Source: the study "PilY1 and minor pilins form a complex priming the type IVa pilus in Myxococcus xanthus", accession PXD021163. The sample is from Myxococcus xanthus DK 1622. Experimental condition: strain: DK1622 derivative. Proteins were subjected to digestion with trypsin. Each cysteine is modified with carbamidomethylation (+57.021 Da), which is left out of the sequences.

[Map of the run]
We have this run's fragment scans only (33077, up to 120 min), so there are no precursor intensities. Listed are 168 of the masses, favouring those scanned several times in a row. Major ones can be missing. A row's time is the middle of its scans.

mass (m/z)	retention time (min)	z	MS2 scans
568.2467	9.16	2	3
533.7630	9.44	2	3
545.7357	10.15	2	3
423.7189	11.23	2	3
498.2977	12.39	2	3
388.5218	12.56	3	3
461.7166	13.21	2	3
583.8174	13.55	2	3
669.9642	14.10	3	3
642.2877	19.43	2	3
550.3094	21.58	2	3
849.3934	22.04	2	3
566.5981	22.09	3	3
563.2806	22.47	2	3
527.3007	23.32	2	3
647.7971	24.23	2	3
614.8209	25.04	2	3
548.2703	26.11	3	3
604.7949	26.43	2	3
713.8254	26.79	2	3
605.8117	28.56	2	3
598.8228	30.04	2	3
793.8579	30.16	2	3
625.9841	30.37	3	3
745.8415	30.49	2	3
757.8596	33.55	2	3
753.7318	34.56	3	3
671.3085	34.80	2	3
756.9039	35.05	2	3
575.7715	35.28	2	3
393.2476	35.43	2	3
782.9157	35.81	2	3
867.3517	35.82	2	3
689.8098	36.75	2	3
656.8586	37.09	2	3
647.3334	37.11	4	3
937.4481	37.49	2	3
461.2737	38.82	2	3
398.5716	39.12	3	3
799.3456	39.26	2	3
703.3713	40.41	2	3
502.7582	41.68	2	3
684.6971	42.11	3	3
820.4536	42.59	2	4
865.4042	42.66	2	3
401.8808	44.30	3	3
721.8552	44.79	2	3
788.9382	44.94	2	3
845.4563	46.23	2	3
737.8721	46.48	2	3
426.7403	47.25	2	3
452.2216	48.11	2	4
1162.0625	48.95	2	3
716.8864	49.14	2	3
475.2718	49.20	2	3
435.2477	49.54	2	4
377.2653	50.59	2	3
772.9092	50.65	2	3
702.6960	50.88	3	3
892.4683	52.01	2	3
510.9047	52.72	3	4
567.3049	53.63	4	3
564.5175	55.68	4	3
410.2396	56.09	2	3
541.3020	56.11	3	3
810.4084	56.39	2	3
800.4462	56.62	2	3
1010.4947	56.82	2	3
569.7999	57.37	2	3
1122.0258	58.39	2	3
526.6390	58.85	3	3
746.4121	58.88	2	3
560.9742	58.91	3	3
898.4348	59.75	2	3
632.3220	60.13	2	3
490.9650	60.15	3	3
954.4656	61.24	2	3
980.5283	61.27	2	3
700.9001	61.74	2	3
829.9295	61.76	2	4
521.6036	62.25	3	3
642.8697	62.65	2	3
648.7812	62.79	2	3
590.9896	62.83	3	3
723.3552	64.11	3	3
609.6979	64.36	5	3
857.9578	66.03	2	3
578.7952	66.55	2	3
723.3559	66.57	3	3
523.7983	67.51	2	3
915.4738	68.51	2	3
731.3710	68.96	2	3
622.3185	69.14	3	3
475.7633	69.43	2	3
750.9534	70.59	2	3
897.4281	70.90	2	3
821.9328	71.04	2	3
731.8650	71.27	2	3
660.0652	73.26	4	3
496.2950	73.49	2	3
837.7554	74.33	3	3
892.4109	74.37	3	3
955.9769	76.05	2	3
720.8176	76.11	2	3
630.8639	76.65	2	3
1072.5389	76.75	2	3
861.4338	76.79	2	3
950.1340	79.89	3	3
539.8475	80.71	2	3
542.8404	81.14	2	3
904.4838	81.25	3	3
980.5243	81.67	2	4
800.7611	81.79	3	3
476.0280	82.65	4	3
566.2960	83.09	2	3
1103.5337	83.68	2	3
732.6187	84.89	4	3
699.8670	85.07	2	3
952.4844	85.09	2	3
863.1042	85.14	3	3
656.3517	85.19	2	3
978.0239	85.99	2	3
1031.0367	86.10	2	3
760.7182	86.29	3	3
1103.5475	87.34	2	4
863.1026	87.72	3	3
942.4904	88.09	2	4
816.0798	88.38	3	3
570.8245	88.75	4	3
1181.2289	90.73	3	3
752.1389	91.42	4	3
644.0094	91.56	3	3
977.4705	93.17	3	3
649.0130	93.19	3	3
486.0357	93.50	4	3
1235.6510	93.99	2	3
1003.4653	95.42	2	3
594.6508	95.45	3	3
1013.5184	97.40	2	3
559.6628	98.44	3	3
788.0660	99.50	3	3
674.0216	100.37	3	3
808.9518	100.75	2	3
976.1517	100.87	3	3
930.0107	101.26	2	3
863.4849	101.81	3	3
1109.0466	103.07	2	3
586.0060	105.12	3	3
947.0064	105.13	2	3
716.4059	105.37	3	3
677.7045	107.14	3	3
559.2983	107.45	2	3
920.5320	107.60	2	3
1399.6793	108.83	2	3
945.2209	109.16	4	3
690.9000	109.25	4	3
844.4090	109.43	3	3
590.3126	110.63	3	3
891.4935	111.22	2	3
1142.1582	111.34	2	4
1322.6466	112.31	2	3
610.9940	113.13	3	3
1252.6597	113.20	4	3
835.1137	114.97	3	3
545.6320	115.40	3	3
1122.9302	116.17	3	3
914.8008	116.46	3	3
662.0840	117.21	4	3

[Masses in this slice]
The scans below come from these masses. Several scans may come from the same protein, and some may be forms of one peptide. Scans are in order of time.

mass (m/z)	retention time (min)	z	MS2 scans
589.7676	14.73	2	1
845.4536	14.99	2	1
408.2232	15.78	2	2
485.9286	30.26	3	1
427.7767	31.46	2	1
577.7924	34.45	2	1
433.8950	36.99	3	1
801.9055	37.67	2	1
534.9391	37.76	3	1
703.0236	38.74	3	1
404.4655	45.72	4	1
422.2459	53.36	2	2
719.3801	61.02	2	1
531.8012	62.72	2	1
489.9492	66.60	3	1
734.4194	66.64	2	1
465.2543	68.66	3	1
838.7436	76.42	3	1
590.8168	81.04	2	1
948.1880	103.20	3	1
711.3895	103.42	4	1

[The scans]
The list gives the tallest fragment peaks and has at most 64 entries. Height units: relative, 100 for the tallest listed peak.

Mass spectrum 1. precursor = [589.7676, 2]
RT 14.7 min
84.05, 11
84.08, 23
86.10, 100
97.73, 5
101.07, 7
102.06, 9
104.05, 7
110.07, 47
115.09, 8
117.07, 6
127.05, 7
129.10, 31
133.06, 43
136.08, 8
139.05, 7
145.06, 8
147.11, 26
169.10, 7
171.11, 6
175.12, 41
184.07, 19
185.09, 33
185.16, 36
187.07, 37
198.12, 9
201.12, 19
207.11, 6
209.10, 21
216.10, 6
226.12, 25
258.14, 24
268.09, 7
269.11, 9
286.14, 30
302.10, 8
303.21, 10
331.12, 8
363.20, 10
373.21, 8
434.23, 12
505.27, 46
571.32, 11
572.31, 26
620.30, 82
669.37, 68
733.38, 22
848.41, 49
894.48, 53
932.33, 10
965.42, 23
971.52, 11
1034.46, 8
Interpreted peaks:
84.05	Imm-E-H2O
86.10	Imm-L/I
102.06	Imm-E
117.07	a2
127.05	b2-H2O
145.06	b2
175.12	y1
184.07	b3-H2O
302.10	int. GED
331.12	b4
363.20	y3
434.23	y4
505.27	y5
620.30	y6
733.38	y7
848.41	y8
1034.46	y10
Sequences that fit:
- GSGEDIDAATSR - 99%
Protein: Diaminopimelate epimerase (dapF, Q1D2B4)

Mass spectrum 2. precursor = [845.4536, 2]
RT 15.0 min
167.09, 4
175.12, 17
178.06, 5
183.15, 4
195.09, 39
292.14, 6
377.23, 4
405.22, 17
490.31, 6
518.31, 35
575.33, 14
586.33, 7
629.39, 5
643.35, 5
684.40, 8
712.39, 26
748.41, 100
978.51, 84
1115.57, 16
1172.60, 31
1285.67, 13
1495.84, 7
Interpreted peaks:
167.09	a2
175.12	y1
195.09	b2
292.14	b3
377.23	a4
405.22	b4
490.31	a5
518.31	b5
575.33	b6
586.33	y5
643.35	y12++
684.40	a7
712.39	b7
748.41	y14++
978.51	y9
1115.57	y10
1172.60	y11
1285.67	y12
1495.84	y14
Sequences that fit:
- GHPLLGHPHASPSQVR - 99%
Protein: Polyketide synthase (MXAN_4292, Q1D4F6)

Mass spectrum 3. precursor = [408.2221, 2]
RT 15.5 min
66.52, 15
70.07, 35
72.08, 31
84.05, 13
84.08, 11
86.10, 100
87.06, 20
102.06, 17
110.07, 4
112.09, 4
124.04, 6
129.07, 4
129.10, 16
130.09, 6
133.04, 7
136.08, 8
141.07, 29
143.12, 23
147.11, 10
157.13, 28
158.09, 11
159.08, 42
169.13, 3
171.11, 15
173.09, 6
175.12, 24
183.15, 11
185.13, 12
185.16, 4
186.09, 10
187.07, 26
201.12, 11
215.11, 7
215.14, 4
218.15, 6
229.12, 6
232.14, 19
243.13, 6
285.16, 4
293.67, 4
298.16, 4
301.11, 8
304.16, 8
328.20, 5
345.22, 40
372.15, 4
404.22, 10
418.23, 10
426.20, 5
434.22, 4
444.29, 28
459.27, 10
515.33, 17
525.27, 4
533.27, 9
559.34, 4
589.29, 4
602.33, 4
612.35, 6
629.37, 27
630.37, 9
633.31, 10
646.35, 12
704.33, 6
Interpreted peaks:
72.08	Imm-V
84.05	Imm-E-H2O
86.10	Imm-L/I
87.06	Imm-N
102.06	Imm-E
112.09	Imm-R-NH3
143.12	int. AV-CO
158.09	y1-NH3
159.08	a2
171.11	int. AV
175.12	y1
186.09	int. NA
187.07	b2
215.11	y2-NH3
232.14	y2
285.16	int. NAV
301.11	b3
328.20	y3-NH3
345.22	y3
372.15	b4
444.29	y4
515.33	y5
612.35	y6-NH3
629.37	y6
Sequences that fit:
- GENAVLGR - 99%
Protein: Polyketide synthase (MXAN_4292, Q1D4F6)

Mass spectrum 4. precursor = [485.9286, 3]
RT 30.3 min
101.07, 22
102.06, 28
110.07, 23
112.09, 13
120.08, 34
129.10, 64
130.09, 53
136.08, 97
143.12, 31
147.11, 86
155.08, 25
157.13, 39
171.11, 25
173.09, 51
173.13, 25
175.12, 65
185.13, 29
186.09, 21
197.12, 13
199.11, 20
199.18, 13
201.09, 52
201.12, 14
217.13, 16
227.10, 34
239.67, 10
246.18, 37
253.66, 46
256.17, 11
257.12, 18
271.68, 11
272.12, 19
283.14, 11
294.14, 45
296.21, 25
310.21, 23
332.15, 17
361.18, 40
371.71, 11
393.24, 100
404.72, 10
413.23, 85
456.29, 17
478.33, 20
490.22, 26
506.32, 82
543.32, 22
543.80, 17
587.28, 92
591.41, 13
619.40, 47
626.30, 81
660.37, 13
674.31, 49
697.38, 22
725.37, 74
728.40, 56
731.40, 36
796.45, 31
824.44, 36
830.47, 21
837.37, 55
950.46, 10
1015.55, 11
Interpreted peaks:
102.06	Imm-E
110.07	Imm-H
112.09	Imm-R-NH3
120.08	b2-NH3++
136.08	Imm-Y
175.12	y1
197.12	b3++
253.66	b4++
294.14	y5++
310.21	b5++
361.18	y3
393.24	b3
478.33	a4
490.22	y4
506.32	b4
587.28	y5
591.41	a5
619.40	b5
674.31	y6
837.37	y7
950.46	y8
Sequences that fit:
- RVHLLYSPEGER - 99%
Protein: Polyketide synthase (MXAN_4292, Q1D4F6)

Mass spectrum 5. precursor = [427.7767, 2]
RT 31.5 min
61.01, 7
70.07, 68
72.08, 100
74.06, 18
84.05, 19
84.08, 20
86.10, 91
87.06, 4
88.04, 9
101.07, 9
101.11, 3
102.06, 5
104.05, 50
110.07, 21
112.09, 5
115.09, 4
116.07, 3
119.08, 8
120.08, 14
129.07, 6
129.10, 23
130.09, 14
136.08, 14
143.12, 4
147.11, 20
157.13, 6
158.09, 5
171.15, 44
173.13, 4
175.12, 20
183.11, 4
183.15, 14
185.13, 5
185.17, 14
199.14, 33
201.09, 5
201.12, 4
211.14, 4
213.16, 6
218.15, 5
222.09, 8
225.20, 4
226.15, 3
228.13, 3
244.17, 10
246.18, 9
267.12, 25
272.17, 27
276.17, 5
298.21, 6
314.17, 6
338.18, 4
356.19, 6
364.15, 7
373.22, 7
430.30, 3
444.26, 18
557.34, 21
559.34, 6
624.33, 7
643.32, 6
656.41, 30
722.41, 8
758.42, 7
Interpreted peaks:
70.07	Imm-P
72.08	Imm-V
74.06	Imm-T
86.10	Imm-L/I
112.09	Imm-R-NH3
157.13	int. IA-CO
158.09	y1-NH3
171.15	a2
175.12	y1
185.13	int. IA
185.17	int. VI-CO
199.14	b2
213.16	int. VI
276.17	y2
298.21	b3
356.19	y3-NH3
373.22	y3
444.26	y4
557.34	y5
656.41	y6
Sequences that fit:
- VVVIAPTR - 99%
Protein: DEAD/DEAH box helicase (BHS09_10085, A0AAE6KRM3)

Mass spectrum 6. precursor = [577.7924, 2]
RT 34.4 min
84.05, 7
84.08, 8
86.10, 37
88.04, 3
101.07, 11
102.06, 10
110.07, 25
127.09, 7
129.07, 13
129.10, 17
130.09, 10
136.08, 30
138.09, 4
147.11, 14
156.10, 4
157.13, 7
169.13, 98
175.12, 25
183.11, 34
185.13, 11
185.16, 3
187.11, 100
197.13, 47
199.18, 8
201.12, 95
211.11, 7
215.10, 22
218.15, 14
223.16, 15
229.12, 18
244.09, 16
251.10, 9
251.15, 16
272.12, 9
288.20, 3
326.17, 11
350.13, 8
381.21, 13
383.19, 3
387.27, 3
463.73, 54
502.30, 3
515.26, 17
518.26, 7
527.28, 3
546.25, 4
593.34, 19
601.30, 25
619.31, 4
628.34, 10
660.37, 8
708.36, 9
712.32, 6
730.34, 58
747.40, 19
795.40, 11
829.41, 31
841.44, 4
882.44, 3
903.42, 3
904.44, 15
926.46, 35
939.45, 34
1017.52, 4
Interpreted peaks:
84.05	Imm-E-H2O
84.08	Imm-K-NH3
102.06	a1
129.10	y1-H2O
130.09	y1-NH3
136.08	Imm-Y
147.11	y1
201.12	a2
211.11	b2-H2O
218.15	y2
229.12	b2
326.17	b3
350.13	int. EGY
381.21	y3
383.19	int. PVEG
463.73	y8++
546.25	int. PVEGY
601.30	y5
730.34	y6
829.41	y7
926.46	y8
Sequences that fit:
- EVPVEGYYAK - 99%
Protein: Polyketide synthase (MXAN_4292, Q1D4F6)

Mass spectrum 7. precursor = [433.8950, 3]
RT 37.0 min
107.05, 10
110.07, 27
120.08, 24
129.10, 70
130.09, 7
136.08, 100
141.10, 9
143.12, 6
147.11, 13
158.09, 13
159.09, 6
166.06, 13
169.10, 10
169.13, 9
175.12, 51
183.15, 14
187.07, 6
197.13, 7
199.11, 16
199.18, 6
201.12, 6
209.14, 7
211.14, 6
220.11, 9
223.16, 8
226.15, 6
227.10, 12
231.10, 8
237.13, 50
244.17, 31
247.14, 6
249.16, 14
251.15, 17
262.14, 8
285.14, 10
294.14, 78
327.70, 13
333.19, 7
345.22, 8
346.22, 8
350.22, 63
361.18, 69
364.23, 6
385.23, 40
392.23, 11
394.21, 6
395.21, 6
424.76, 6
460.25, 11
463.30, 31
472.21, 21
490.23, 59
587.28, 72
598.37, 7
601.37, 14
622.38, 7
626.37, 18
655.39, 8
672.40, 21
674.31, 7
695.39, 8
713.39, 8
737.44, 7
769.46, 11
Compared with scan 4, the neutral mass is about 156.10 Da lighter. The peaks in common include that scan's y1, y3, y4, y5, y5++ and y6. Shifted by that mass: that scan's b3 to 237.13 (b2 here), b4 to 350.22 (b3 here), b5 to 463.30 (b4 here).
Interpreted peaks:
110.07	Imm-H
136.08	Imm-Y
158.09	y1-NH3
175.12	y1
187.07	int. EG
199.11	int. PE-CO
209.14	a2
223.16	int. HL-CO
227.10	int. PE
237.13	b2
251.15	int. HL
285.14	y5-H2O++
294.14	y5++
350.22	b3
361.18	y3
364.23	int. HLL
463.30	b4
472.21	y4-H2O
490.23	y4
587.28	y5
598.37	a5
626.37	b5
674.31	y6
695.39	b6-H2O
713.39	b6
Sequences that fit:
- VHLLYSPEGER - 99%
Protein: Polyketide synthase (MXAN_4292, Q1D4F6)

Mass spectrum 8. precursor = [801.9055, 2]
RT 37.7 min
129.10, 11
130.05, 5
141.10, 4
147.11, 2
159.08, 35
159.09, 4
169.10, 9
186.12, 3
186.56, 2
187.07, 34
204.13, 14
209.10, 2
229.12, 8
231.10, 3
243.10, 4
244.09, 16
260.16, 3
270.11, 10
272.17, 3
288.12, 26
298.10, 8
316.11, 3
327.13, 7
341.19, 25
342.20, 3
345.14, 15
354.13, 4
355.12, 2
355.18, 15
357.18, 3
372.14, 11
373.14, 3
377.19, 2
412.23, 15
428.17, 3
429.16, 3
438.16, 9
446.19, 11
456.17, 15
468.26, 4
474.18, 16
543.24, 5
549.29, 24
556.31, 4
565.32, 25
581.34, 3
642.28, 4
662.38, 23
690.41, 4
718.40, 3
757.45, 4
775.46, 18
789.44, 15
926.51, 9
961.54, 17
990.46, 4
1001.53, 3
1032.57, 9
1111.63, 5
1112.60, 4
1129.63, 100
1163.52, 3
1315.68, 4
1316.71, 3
Interpreted peaks:
129.10	y1-H2O
141.10	int. PA-CO
147.11	y1
159.08	b2
159.09	Imm-W
169.10	int. PA
186.12	y2-H2O
187.07	int. GE
204.13	y2
209.10	int. HA
244.09	int. GEG
270.11	b3-H2O
288.12	b3
298.10	int. EGE-H2O
316.11	int. EGE
327.13	b4-H2O
341.19	y3
345.14	b4
355.18	int. PAW
373.14	int. GEGE
412.23	y4
446.19	a5
456.17	b5-H2O
468.26	int. PAWI
474.18	b5
549.29	y5
565.32	y10++
581.34	int. PAWIL
642.28	b7
662.38	y6
718.40	int. PAWILH
775.46	y7
961.54	y8
1032.57	y9
1112.60	y10-NH3
1129.63	y10
1315.68	y12
Sequences that fit:
- TGEGEPAWILHAHGK - 99%
Protein: Polyketide synthase (MXAN_4292, Q1D4F6)

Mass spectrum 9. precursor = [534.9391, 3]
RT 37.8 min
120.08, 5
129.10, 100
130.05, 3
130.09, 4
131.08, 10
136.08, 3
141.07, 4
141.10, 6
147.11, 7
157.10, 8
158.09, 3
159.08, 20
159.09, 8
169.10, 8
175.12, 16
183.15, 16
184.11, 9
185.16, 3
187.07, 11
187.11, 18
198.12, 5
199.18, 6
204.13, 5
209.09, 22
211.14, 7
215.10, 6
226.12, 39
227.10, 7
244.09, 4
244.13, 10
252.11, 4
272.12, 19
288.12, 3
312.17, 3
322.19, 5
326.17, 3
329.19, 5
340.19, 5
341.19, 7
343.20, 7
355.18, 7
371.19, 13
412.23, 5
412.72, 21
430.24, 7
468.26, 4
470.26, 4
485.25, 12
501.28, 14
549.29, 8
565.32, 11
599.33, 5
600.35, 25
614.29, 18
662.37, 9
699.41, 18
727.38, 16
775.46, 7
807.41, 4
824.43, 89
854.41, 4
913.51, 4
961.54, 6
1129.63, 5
The same neutral mass as scan 8, in a different charge state and at about the same time. Shared peaks include scan 8's y3, y4, y5, y6, y7, y8, y10 and y10++.
Interpreted peaks:
129.10	y1-H2O
130.09	y1-NH3
131.08	a2
141.07	b2-H2O
147.11	y1
159.08	b2
159.09	Imm-W
187.11	y2-NH3
204.13	y2
288.12	b3
341.19	y3
412.23	y4
549.29	y5
565.32	y10++
662.37	y6
775.46	y7
961.54	y8
1129.63	y10
Sequences that fit:
- TGEGEPAWILHAHGK - 99%
Protein: Polyketide synthase (MXAN_4292, Q1D4F6)

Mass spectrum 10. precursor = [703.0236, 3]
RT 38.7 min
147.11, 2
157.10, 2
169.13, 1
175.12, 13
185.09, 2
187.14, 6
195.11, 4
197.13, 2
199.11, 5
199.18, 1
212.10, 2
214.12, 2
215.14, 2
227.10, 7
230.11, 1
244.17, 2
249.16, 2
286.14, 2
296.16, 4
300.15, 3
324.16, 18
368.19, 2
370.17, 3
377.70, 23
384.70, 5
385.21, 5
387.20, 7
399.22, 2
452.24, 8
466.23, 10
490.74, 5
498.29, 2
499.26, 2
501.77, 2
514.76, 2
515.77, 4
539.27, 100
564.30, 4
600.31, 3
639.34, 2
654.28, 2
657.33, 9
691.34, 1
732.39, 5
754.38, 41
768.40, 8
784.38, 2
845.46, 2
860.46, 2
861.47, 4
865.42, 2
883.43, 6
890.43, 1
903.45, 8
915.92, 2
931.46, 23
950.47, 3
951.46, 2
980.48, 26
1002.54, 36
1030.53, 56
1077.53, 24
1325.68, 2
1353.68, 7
Interpreted peaks:
157.10	a2
169.13	int. VP-CO
175.12	y1
185.09	b2
195.11	int. PP
197.13	int. VP
199.11	int. PT
212.10	int. PGG
214.12	int. GGV
227.10	int. PE
324.16	int. PPE
368.19	int. PGGGV
370.17	y3-NH3
377.70	y8++
384.70	b8++
387.20	y3
466.23	b9++
490.74	y10++
499.26	b5
515.77	b10++
539.27	y11++
564.30	b11++
600.31	y6
657.33	y7
754.38	y8
768.40	b8
865.42	y9-H2O
883.43	y9
931.46	b9
980.48	y10
1002.54	a10
1030.53	b10
1077.53	y11
1325.68	a13
1353.68	b13
Sequences that fit:
- PSSARPTAYVPPEPGGGVPDR - 90%
Protein: Adventurous gliding motility protein AgmX (agmX, Q1D2V2)

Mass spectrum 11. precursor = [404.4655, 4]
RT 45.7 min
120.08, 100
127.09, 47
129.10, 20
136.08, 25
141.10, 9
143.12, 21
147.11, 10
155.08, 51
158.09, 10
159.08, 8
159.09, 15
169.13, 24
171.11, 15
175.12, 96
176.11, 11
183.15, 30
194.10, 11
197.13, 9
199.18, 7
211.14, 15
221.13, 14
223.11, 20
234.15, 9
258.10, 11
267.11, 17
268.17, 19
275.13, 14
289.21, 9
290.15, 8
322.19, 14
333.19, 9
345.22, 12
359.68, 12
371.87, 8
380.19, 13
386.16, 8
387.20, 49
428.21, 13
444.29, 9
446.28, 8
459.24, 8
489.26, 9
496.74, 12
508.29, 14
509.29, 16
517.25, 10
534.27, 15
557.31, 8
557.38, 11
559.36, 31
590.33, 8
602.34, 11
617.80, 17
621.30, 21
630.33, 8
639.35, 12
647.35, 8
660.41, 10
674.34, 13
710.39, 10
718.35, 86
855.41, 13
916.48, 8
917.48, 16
Interpreted peaks:
120.08	Imm-F
127.09	int. GP-CO
143.12	a2
155.08	int. GP
158.09	y1-NH3
171.11	b2
175.12	y1
183.15	int. PL-CO
194.10	y3++
211.14	int. PL
267.11	int. EH
268.17	b3
275.13	int. HH
290.15	y2
359.68	y6++
380.19	int. LEH
387.20	y3
428.21	y7++
496.74	y8++
517.25	int. LEHH
534.27	y4
590.33	int. PLLEH
617.80	y10++
621.30	y5
674.34	y11++
718.35	y6
855.41	y7
Sequences that fit:
- LGPLLEHHPSFPDR - 99%
Protein: Diaminopimelate epimerase (dapF, Q1D2B4)

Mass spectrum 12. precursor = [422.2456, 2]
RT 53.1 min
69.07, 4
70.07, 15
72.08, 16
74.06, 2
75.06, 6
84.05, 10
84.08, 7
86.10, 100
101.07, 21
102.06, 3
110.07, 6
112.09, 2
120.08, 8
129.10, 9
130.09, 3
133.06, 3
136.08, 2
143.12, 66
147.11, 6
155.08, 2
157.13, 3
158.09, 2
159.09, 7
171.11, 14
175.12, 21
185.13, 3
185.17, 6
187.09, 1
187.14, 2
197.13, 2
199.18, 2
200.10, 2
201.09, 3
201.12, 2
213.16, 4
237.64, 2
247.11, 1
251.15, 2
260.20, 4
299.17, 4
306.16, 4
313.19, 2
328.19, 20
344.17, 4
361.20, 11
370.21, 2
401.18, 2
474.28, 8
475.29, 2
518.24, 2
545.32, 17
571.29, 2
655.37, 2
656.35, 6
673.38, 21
Interpreted peaks:
84.05	Imm-Q-NH3
86.10	Imm-L/I
101.07	Imm-Q
112.09	Imm-R-NH3
143.12	a2
157.13	int. AL-CO
158.09	y1-NH3
159.09	Imm-W
171.11	b2
175.12	y1
185.13	int. AL
200.10	int. QA
299.17	b3
313.19	int. IQA
344.17	y2-NH3
361.20	y2
370.21	b4
474.28	y3
545.32	y4
656.35	y5-NH3
673.38	y5
Sequences that fit:
- GIQALWR - 99%
Protein: Polyketide synthase (MXAN_4292, Q1D4F6)

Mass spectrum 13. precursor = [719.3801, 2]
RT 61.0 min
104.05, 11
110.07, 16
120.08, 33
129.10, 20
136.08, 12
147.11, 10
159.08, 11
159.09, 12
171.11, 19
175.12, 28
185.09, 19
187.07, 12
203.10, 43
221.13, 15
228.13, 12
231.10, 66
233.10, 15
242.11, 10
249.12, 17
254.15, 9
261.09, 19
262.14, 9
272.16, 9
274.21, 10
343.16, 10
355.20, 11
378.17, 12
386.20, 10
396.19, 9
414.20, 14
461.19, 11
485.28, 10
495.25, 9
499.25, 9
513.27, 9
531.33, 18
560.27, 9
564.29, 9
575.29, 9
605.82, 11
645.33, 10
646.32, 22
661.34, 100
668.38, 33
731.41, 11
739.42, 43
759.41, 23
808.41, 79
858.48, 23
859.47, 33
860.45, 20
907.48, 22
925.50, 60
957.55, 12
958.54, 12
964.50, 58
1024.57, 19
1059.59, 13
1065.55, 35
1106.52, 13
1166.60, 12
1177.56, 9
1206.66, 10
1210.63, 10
Interpreted peaks:
110.07	Imm-H
159.09	Imm-W
175.12	y1
228.13	b3
386.20	a5
396.19	b5-H2O
414.20	b5
495.25	b6-H2O
513.27	b6
605.82	y11++
668.38	y6
739.42	y7
925.50	y8
1024.57	y9
1210.63	y11
Sequences that fit:
- GGLGEVWAHATLAR - 90%
Protein: Polyketide synthase (MXAN_4292, Q1D4F6)
Probable second peptide in the scan: IGTTTGVFPGGFAGR (2+), giving b2 171.11, b3 272.16, y6 564.29, y7 661.34, y8 808.41, y9 907.48, y10 964.50, y11 1065.55, y12 1166.60

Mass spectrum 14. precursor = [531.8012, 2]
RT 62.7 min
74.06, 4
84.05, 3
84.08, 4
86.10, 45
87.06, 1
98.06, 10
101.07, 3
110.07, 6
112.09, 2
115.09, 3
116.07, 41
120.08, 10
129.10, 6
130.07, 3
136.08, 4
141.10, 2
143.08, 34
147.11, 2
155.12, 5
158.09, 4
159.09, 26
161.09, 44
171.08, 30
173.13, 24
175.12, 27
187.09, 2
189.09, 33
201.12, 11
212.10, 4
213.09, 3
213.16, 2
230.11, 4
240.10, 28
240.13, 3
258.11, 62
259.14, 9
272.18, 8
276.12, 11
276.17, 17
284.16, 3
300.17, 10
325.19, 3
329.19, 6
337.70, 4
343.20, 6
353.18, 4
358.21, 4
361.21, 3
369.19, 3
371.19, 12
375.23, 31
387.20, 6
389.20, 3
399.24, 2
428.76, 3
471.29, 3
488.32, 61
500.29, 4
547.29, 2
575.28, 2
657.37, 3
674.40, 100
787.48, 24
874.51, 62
Interpreted peaks:
74.06	Imm-T
86.10	Imm-L/I
112.09	Imm-R-NH3
158.09	y1-NH3
159.09	Imm-W
161.09	a2
171.08	b2-H2O
173.13	int. SL-CO
175.12	y1
189.09	b2
201.12	int. SL
213.16	int. LV
258.11	b3-H2O
259.14	y2-NH3
272.18	int. LW-CO
276.12	b3
276.17	y2
300.17	int. LW
329.19	y5-NH3++
337.70	y5++
358.21	y3-NH3
361.21	a4
369.19	int. SLW-H2O
371.19	b4-H2O
375.23	y3
387.20	int. SLW
389.20	b4
399.24	int. WLV
428.76	y7-H2O++
471.29	y4-NH3
488.32	y4
547.29	a5
575.28	b5
657.37	y5-NH3
674.40	y5
787.48	y6
874.51	y7
Sequences that fit:
- STSLWLVTR - 99%
Protein: Polyketide synthase (MXAN_4292, Q1D4F6)

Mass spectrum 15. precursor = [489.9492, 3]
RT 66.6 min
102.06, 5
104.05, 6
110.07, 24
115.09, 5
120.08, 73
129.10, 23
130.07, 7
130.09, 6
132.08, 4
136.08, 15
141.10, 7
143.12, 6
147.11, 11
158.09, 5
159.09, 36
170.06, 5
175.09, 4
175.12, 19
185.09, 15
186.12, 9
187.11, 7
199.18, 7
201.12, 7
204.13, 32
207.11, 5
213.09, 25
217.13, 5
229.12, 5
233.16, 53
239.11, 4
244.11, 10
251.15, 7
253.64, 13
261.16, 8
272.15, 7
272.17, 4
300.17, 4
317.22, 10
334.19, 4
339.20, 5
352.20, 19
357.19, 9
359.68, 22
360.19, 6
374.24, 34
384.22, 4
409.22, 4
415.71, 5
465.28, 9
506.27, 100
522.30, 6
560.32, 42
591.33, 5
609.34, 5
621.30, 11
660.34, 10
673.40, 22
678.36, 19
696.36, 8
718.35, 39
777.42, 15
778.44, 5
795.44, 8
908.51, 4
Interpreted peaks:
110.07	Imm-H
129.10	y1-H2O
130.09	y1-NH3
147.11	y1
159.09	Imm-W
186.12	y2-H2O
187.11	y2-NH3
204.13	y2
272.15	y5-NH3++
317.22	y3
334.19	b3-H2O
352.20	b3
357.19	int. LWG
374.24	y4
465.28	b4
522.30	b5
560.32	y5
591.33	b6-H2O
609.34	b6
673.40	y6
678.36	b7-H2O
696.36	b7
777.42	b8-H2O
795.44	b8
Sequences that fit:
- ITHLGSSVLWGLGK - 99%
Protein: Polyketide synthase (MXAN_4292, Q1D4F6)
Probable second peptide in the scan: FLPDPFSR (2+), giving y1 175.12, b2 261.16, y3 409.22, y4 506.27, y5 621.30, y6 718.35

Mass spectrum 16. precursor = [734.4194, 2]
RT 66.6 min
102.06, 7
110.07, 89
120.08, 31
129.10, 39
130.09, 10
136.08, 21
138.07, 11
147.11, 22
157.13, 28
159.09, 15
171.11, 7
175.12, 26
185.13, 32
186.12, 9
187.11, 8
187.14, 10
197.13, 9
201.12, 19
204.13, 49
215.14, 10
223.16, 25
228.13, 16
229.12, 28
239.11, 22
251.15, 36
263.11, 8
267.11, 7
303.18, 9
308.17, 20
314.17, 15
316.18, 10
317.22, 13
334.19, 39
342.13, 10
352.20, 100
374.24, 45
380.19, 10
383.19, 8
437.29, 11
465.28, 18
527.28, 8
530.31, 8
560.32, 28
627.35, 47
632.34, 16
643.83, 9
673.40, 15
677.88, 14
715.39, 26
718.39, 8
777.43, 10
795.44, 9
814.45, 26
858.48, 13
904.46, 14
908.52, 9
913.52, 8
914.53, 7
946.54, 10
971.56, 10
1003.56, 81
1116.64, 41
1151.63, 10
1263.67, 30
The same neutral mass as scan 15, in a different charge state and at about the same time. Shared peaks include that scan's b4, b8, y1, y2, y3, y4, y5 and y6.
Interpreted peaks:
110.07	Imm-H
129.10	y1-H2O
130.09	y1-NH3
147.11	y1
159.09	Imm-W
171.11	int. LG
186.12	y2-H2O
187.11	y2-NH3
187.14	a2
197.13	b2-H2O
204.13	y2
215.14	b2
223.16	int. HL-CO
228.13	int. GLG
239.11	int. TH
251.15	int. HL
308.17	int. HLG
317.22	y3
334.19	b3-H2O
352.20	b3
374.24	y4
437.29	a4
465.28	b4
560.32	y5
627.35	y12++
673.40	y6
677.88	y13++
777.43	b8-H2O
795.44	b8
908.52	b9
946.54	y9
1003.56	y10
1116.64	y11
1151.63	b11
Sequences that fit:
- ITHLGSSVLWGLGK - 99%
Protein: Polyketide synthase (MXAN_4292, Q1D4F6)
Probable second peptide in the scan: VEVQAPEDFQGSVVGQLNQR (3+), giving y1 175.12, b2 229.12, y2 303.18, b5 527.28, y4 530.31, y6 715.39, y7 814.45, y8 913.52

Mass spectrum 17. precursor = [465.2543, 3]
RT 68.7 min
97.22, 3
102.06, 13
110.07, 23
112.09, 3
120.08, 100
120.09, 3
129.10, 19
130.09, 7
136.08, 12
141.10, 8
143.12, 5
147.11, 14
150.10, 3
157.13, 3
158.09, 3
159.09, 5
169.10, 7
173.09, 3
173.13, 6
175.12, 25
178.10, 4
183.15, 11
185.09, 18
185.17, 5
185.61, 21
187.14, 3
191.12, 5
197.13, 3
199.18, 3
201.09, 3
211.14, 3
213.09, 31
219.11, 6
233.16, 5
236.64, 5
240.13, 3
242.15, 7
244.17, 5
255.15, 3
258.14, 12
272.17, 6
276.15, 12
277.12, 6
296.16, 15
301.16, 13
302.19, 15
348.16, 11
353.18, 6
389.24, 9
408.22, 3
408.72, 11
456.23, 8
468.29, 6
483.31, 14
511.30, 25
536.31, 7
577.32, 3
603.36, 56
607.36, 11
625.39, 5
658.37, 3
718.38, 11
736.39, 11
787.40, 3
Interpreted peaks:
102.06	Imm-E
112.09	Imm-R-NH3
120.08	Imm-F
129.10	y1-H2O
130.09	y1-NH3
147.11	y1
258.14	y2-H2O
276.15	y2
301.16	b3
348.16	int. FEA
389.24	y3
483.31	a5
511.30	b5
536.31	y4
658.37	b6
718.38	y6-H2O
736.39	y6
787.40	b7
Sequences that fit:
- GRSPLFEAFIEK - 99%
Protein: Polyketide synthase (MXAN_4292, Q1D4F6)

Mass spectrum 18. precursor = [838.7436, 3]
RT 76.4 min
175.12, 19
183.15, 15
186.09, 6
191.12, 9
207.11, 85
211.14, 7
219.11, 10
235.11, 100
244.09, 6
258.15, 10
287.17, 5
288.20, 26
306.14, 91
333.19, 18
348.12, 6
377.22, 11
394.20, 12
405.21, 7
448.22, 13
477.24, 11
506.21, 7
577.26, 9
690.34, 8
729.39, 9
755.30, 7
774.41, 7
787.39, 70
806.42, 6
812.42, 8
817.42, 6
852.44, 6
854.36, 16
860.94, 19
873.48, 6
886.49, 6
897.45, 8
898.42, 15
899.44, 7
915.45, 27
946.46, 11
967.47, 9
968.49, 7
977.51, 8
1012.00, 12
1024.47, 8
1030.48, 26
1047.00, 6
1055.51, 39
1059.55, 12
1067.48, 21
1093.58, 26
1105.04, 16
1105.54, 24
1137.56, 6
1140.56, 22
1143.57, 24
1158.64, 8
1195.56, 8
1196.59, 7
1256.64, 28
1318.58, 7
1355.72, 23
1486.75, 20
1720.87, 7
Interpreted peaks:
175.12	y1
183.15	int. PL-CO
207.11	a2
211.14	int. PL
235.11	b2
244.09	int. DQ
258.15	int. AVS
306.14	b3
333.19	y3
377.22	a4
394.20	y7++
405.21	b4
448.22	y4
577.26	y5
690.34	y6
787.39	y7
812.42	y14++
860.94	y15++
897.45	y8-H2O
898.42	y8-NH3
915.45	y8
1012.00	y18++
1030.48	y9
1047.00	y19-NH3++
1055.51	y19++
1105.04	y20++
1105.54	y20++ isotope
1140.56	y21++
1143.57	y10
1256.64	y11
1355.72	y12
1486.75	y13
1720.87	y15
Sequences that fit:
- AYAVSMGNPHMVLLDQPLEDASR - 99%
Protein: Diaminopimelate epimerase (dapF, Q1D2B4)

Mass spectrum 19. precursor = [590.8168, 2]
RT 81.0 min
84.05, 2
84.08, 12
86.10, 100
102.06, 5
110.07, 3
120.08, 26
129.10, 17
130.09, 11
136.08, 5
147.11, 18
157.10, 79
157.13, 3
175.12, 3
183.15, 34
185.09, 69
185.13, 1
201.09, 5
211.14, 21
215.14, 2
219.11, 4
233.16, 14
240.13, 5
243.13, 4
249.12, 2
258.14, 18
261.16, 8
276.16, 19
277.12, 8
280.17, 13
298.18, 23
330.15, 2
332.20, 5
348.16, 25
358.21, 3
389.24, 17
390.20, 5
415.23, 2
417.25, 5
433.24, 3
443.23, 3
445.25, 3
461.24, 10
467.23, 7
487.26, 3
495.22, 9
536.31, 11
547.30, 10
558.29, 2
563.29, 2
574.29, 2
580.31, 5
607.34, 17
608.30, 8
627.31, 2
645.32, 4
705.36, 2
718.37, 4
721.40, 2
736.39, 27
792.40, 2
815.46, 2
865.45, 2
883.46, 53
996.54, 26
Against scan 17, this peptide measures about 213.12 Da lighter. The peaks in common include that scan's y1, y2, y3, y4 and y6. Moved by the same mass: scan 17's b5 to 298.18 (b3 here), b6 to 445.25 (b4 here), b7 to 574.29 (b5 here).
Interpreted peaks:
84.05	Imm-E-H2O
84.08	Imm-K-NH3
86.10	Imm-L/I
102.06	Imm-E
120.08	Imm-F
129.10	y1-H2O
130.09	y1-NH3
147.11	y1
157.10	a2
183.15	int. PL-CO
185.09	b2
201.09	int. EA
211.14	int. PL
215.14	int. IE-CO
219.11	int. AF
233.16	int. LF-CO
243.13	int. IE
249.12	int. FE-CO
258.14	y2-H2O
261.16	int. LF
276.16	y2
277.12	int. FE
280.17	b3-H2O
298.18	b3
332.20	int. AFI
348.16	int. FEA
358.21	int. PLF
389.24	y3
390.20	int. LFE
417.25	a4
445.25	b4
461.24	int. LFEA
487.26	int. PLFE
495.22	int. FEAF
536.31	y4
547.30	y9++
558.29	int. PLFEA
574.29	b5
607.34	y5
627.31	b6-H2O
645.32	b6
705.36	int. PLFEAF
718.37	y6-H2O
736.39	y6
792.40	b7
865.45	y7-H2O
883.46	y7
996.54	y8
Sequences that fit:
- SPLFEAFIEK - 99%
Protein: Polyketide synthase (MXAN_4292, Q1D4F6)

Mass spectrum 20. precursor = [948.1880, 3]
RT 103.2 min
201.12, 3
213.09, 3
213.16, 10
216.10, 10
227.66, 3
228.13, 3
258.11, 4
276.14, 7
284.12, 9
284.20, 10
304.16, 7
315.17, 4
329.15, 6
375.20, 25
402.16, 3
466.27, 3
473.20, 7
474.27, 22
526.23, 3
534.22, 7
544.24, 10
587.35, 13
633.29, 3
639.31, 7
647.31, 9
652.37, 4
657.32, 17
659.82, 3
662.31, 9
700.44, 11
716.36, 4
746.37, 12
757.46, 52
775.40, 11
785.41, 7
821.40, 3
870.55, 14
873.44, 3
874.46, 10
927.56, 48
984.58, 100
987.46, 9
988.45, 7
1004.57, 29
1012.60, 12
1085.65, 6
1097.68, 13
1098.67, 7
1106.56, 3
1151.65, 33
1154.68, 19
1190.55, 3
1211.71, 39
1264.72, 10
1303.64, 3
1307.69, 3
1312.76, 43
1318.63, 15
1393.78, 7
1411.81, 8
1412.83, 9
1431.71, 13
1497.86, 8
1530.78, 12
Interpreted peaks:
201.12	int. VT
213.09	int. PD
213.16	int. LV
216.10	b3
228.13	int. GGL
258.11	int. GEA
284.12	int. PDA
284.20	int. LGL
304.16	y2
315.17	int. VTGG
329.15	int. GEAA
375.20	y3
402.16	b5
473.20	b6
474.27	y4
526.23	b7-H2O
534.22	int. PDASY
544.24	b7
587.35	y5
639.31	b8-H2O
647.31	int. PDASYL
657.32	b8
659.82	b14++
700.44	y6
716.36	b15++
757.46	y7
785.41	b9
870.55	y8
873.44	b19++
927.56	y9
984.58	y10
1097.68	y11
1154.68	y12
1211.71	y13
1312.76	y14
1318.63	b14
1431.71	b15
1530.78	b16
Sequences that fit:
- GASGEAALKPDASYLVTGGLGGLGLIVAER - 90%
Protein: Polyketide synthase (MXAN_4292, Q1D4F6)

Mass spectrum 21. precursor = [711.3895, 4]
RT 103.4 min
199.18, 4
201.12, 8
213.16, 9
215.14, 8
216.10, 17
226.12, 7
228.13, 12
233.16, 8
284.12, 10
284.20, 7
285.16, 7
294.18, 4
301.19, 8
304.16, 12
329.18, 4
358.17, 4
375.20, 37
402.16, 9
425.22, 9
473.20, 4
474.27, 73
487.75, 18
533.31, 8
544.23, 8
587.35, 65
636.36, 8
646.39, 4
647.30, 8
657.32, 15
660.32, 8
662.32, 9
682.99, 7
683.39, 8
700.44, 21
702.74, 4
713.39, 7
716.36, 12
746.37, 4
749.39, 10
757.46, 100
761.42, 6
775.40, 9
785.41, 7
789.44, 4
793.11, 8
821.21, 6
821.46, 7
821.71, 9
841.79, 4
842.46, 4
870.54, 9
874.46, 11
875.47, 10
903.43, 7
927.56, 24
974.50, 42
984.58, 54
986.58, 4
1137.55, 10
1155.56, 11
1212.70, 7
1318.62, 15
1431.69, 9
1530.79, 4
Same neutral mass as scan 20, at another charge and at about the same time. Recurring here: that scan's y3, y4, y5, y6, y7, y8, y9 and y10.
Interpreted peaks:
201.12	int. VT
213.16	int. LV
216.10	b3
228.13	int. GGL
284.12	int. PDA
284.20	int. LGL
285.16	int. GGLG
294.18	y5++
304.16	y2
329.18	int. TGGL
358.17	y3-NH3
375.20	y3
402.16	b5
473.20	b6
474.27	y4
544.23	b7
587.35	y5
647.30	int. PDASYL
657.32	b8
700.44	y6
716.36	b15++
757.46	y7
785.41	b9
870.54	y8
927.56	y9
984.58	y10
1137.55	b13-H2O
1155.56	b13
1318.62	b14
1431.69	b15
1530.79	b16
Sequences that fit:
- GASGEAALKPDASYLVTGGLGGLGLIVAER - 99%
Protein: Polyketide synthase (MXAN_4292, Q1D4F6)

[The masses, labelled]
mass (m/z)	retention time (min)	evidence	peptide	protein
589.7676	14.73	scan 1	GSGEDIDAATSR	dapF
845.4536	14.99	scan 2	GHPLLGHPHASPSQVR	Polyketide synthase (Q1D4F6)
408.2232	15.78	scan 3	GENAVLGR	Polyketide synthase (Q1D4F6)
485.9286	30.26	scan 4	RVHLLYSPEGER	Polyketide synthase (Q1D4F6)
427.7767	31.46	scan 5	VVVIAPTR	DEAD/DEAH box helicase (A0AAE6KRM3)
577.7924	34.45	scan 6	EVPVEGYYAK	Polyketide synthase (Q1D4F6)
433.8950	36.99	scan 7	VHLLYSPEGER	Polyketide synthase (Q1D4F6)
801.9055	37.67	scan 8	TGEGEPAWILHAHGK	Polyketide synthase (Q1D4F6)
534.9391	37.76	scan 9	TGEGEPAWILHAHGK	Polyketide synthase (Q1D4F6)
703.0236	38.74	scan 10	PSSARPTAYVPPEPGGGVPDR	agmX
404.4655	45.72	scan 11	LGPLLEHHPSFPDR	dapF
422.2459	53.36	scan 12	GIQALWR	Polyketide synthase (Q1D4F6)
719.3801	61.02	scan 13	GGLGEVWAHATLAR	Polyketide synthase (Q1D4F6)
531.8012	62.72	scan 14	STSLWLVTR	Polyketide synthase (Q1D4F6)
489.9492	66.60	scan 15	ITHLGSSVLWGLGK	Polyketide synthase (Q1D4F6)
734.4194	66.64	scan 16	ITHLGSSVLWGLGK	Polyketide synthase (Q1D4F6)
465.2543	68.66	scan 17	GRSPLFEAFIEK	Polyketide synthase (Q1D4F6)
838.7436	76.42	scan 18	AYAVSMGNPHMVLLDQPLEDASR	dapF
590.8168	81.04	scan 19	SPLFEAFIEK	Polyketide synthase (Q1D4F6)
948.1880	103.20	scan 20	GASGEAALKPDASYLVTGGLGGLGLIVAER	Polyketide synthase (Q1D4F6)
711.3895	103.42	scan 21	GASGEAALKPDASYLVTGGLGGLGLIVAER	Polyketide synthase (Q1D4F6)

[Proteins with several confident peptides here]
- Scans 1, 11 and 18: 3 peptides of Diaminopimelate epimerase (dapF, Q1D2B4). These scans cover residues 24-35 and 156-192 of its 283 residues.
- Scans 2, 3, 4, 6, 7, 8, 9, 12, 13, 14, 15, 16, 17, 19, 20 and 21: 13 peptides of Polyketide synthase (MXAN_4292, Q1D4F6). These scans cover residues 934-949, 1016-1027, 1040-1054, 1078-1087, 1101-1115, 1168-1181, 1355-1363, 1374-1387, 1448-1477 and 1691-1702 of its 1843 residues.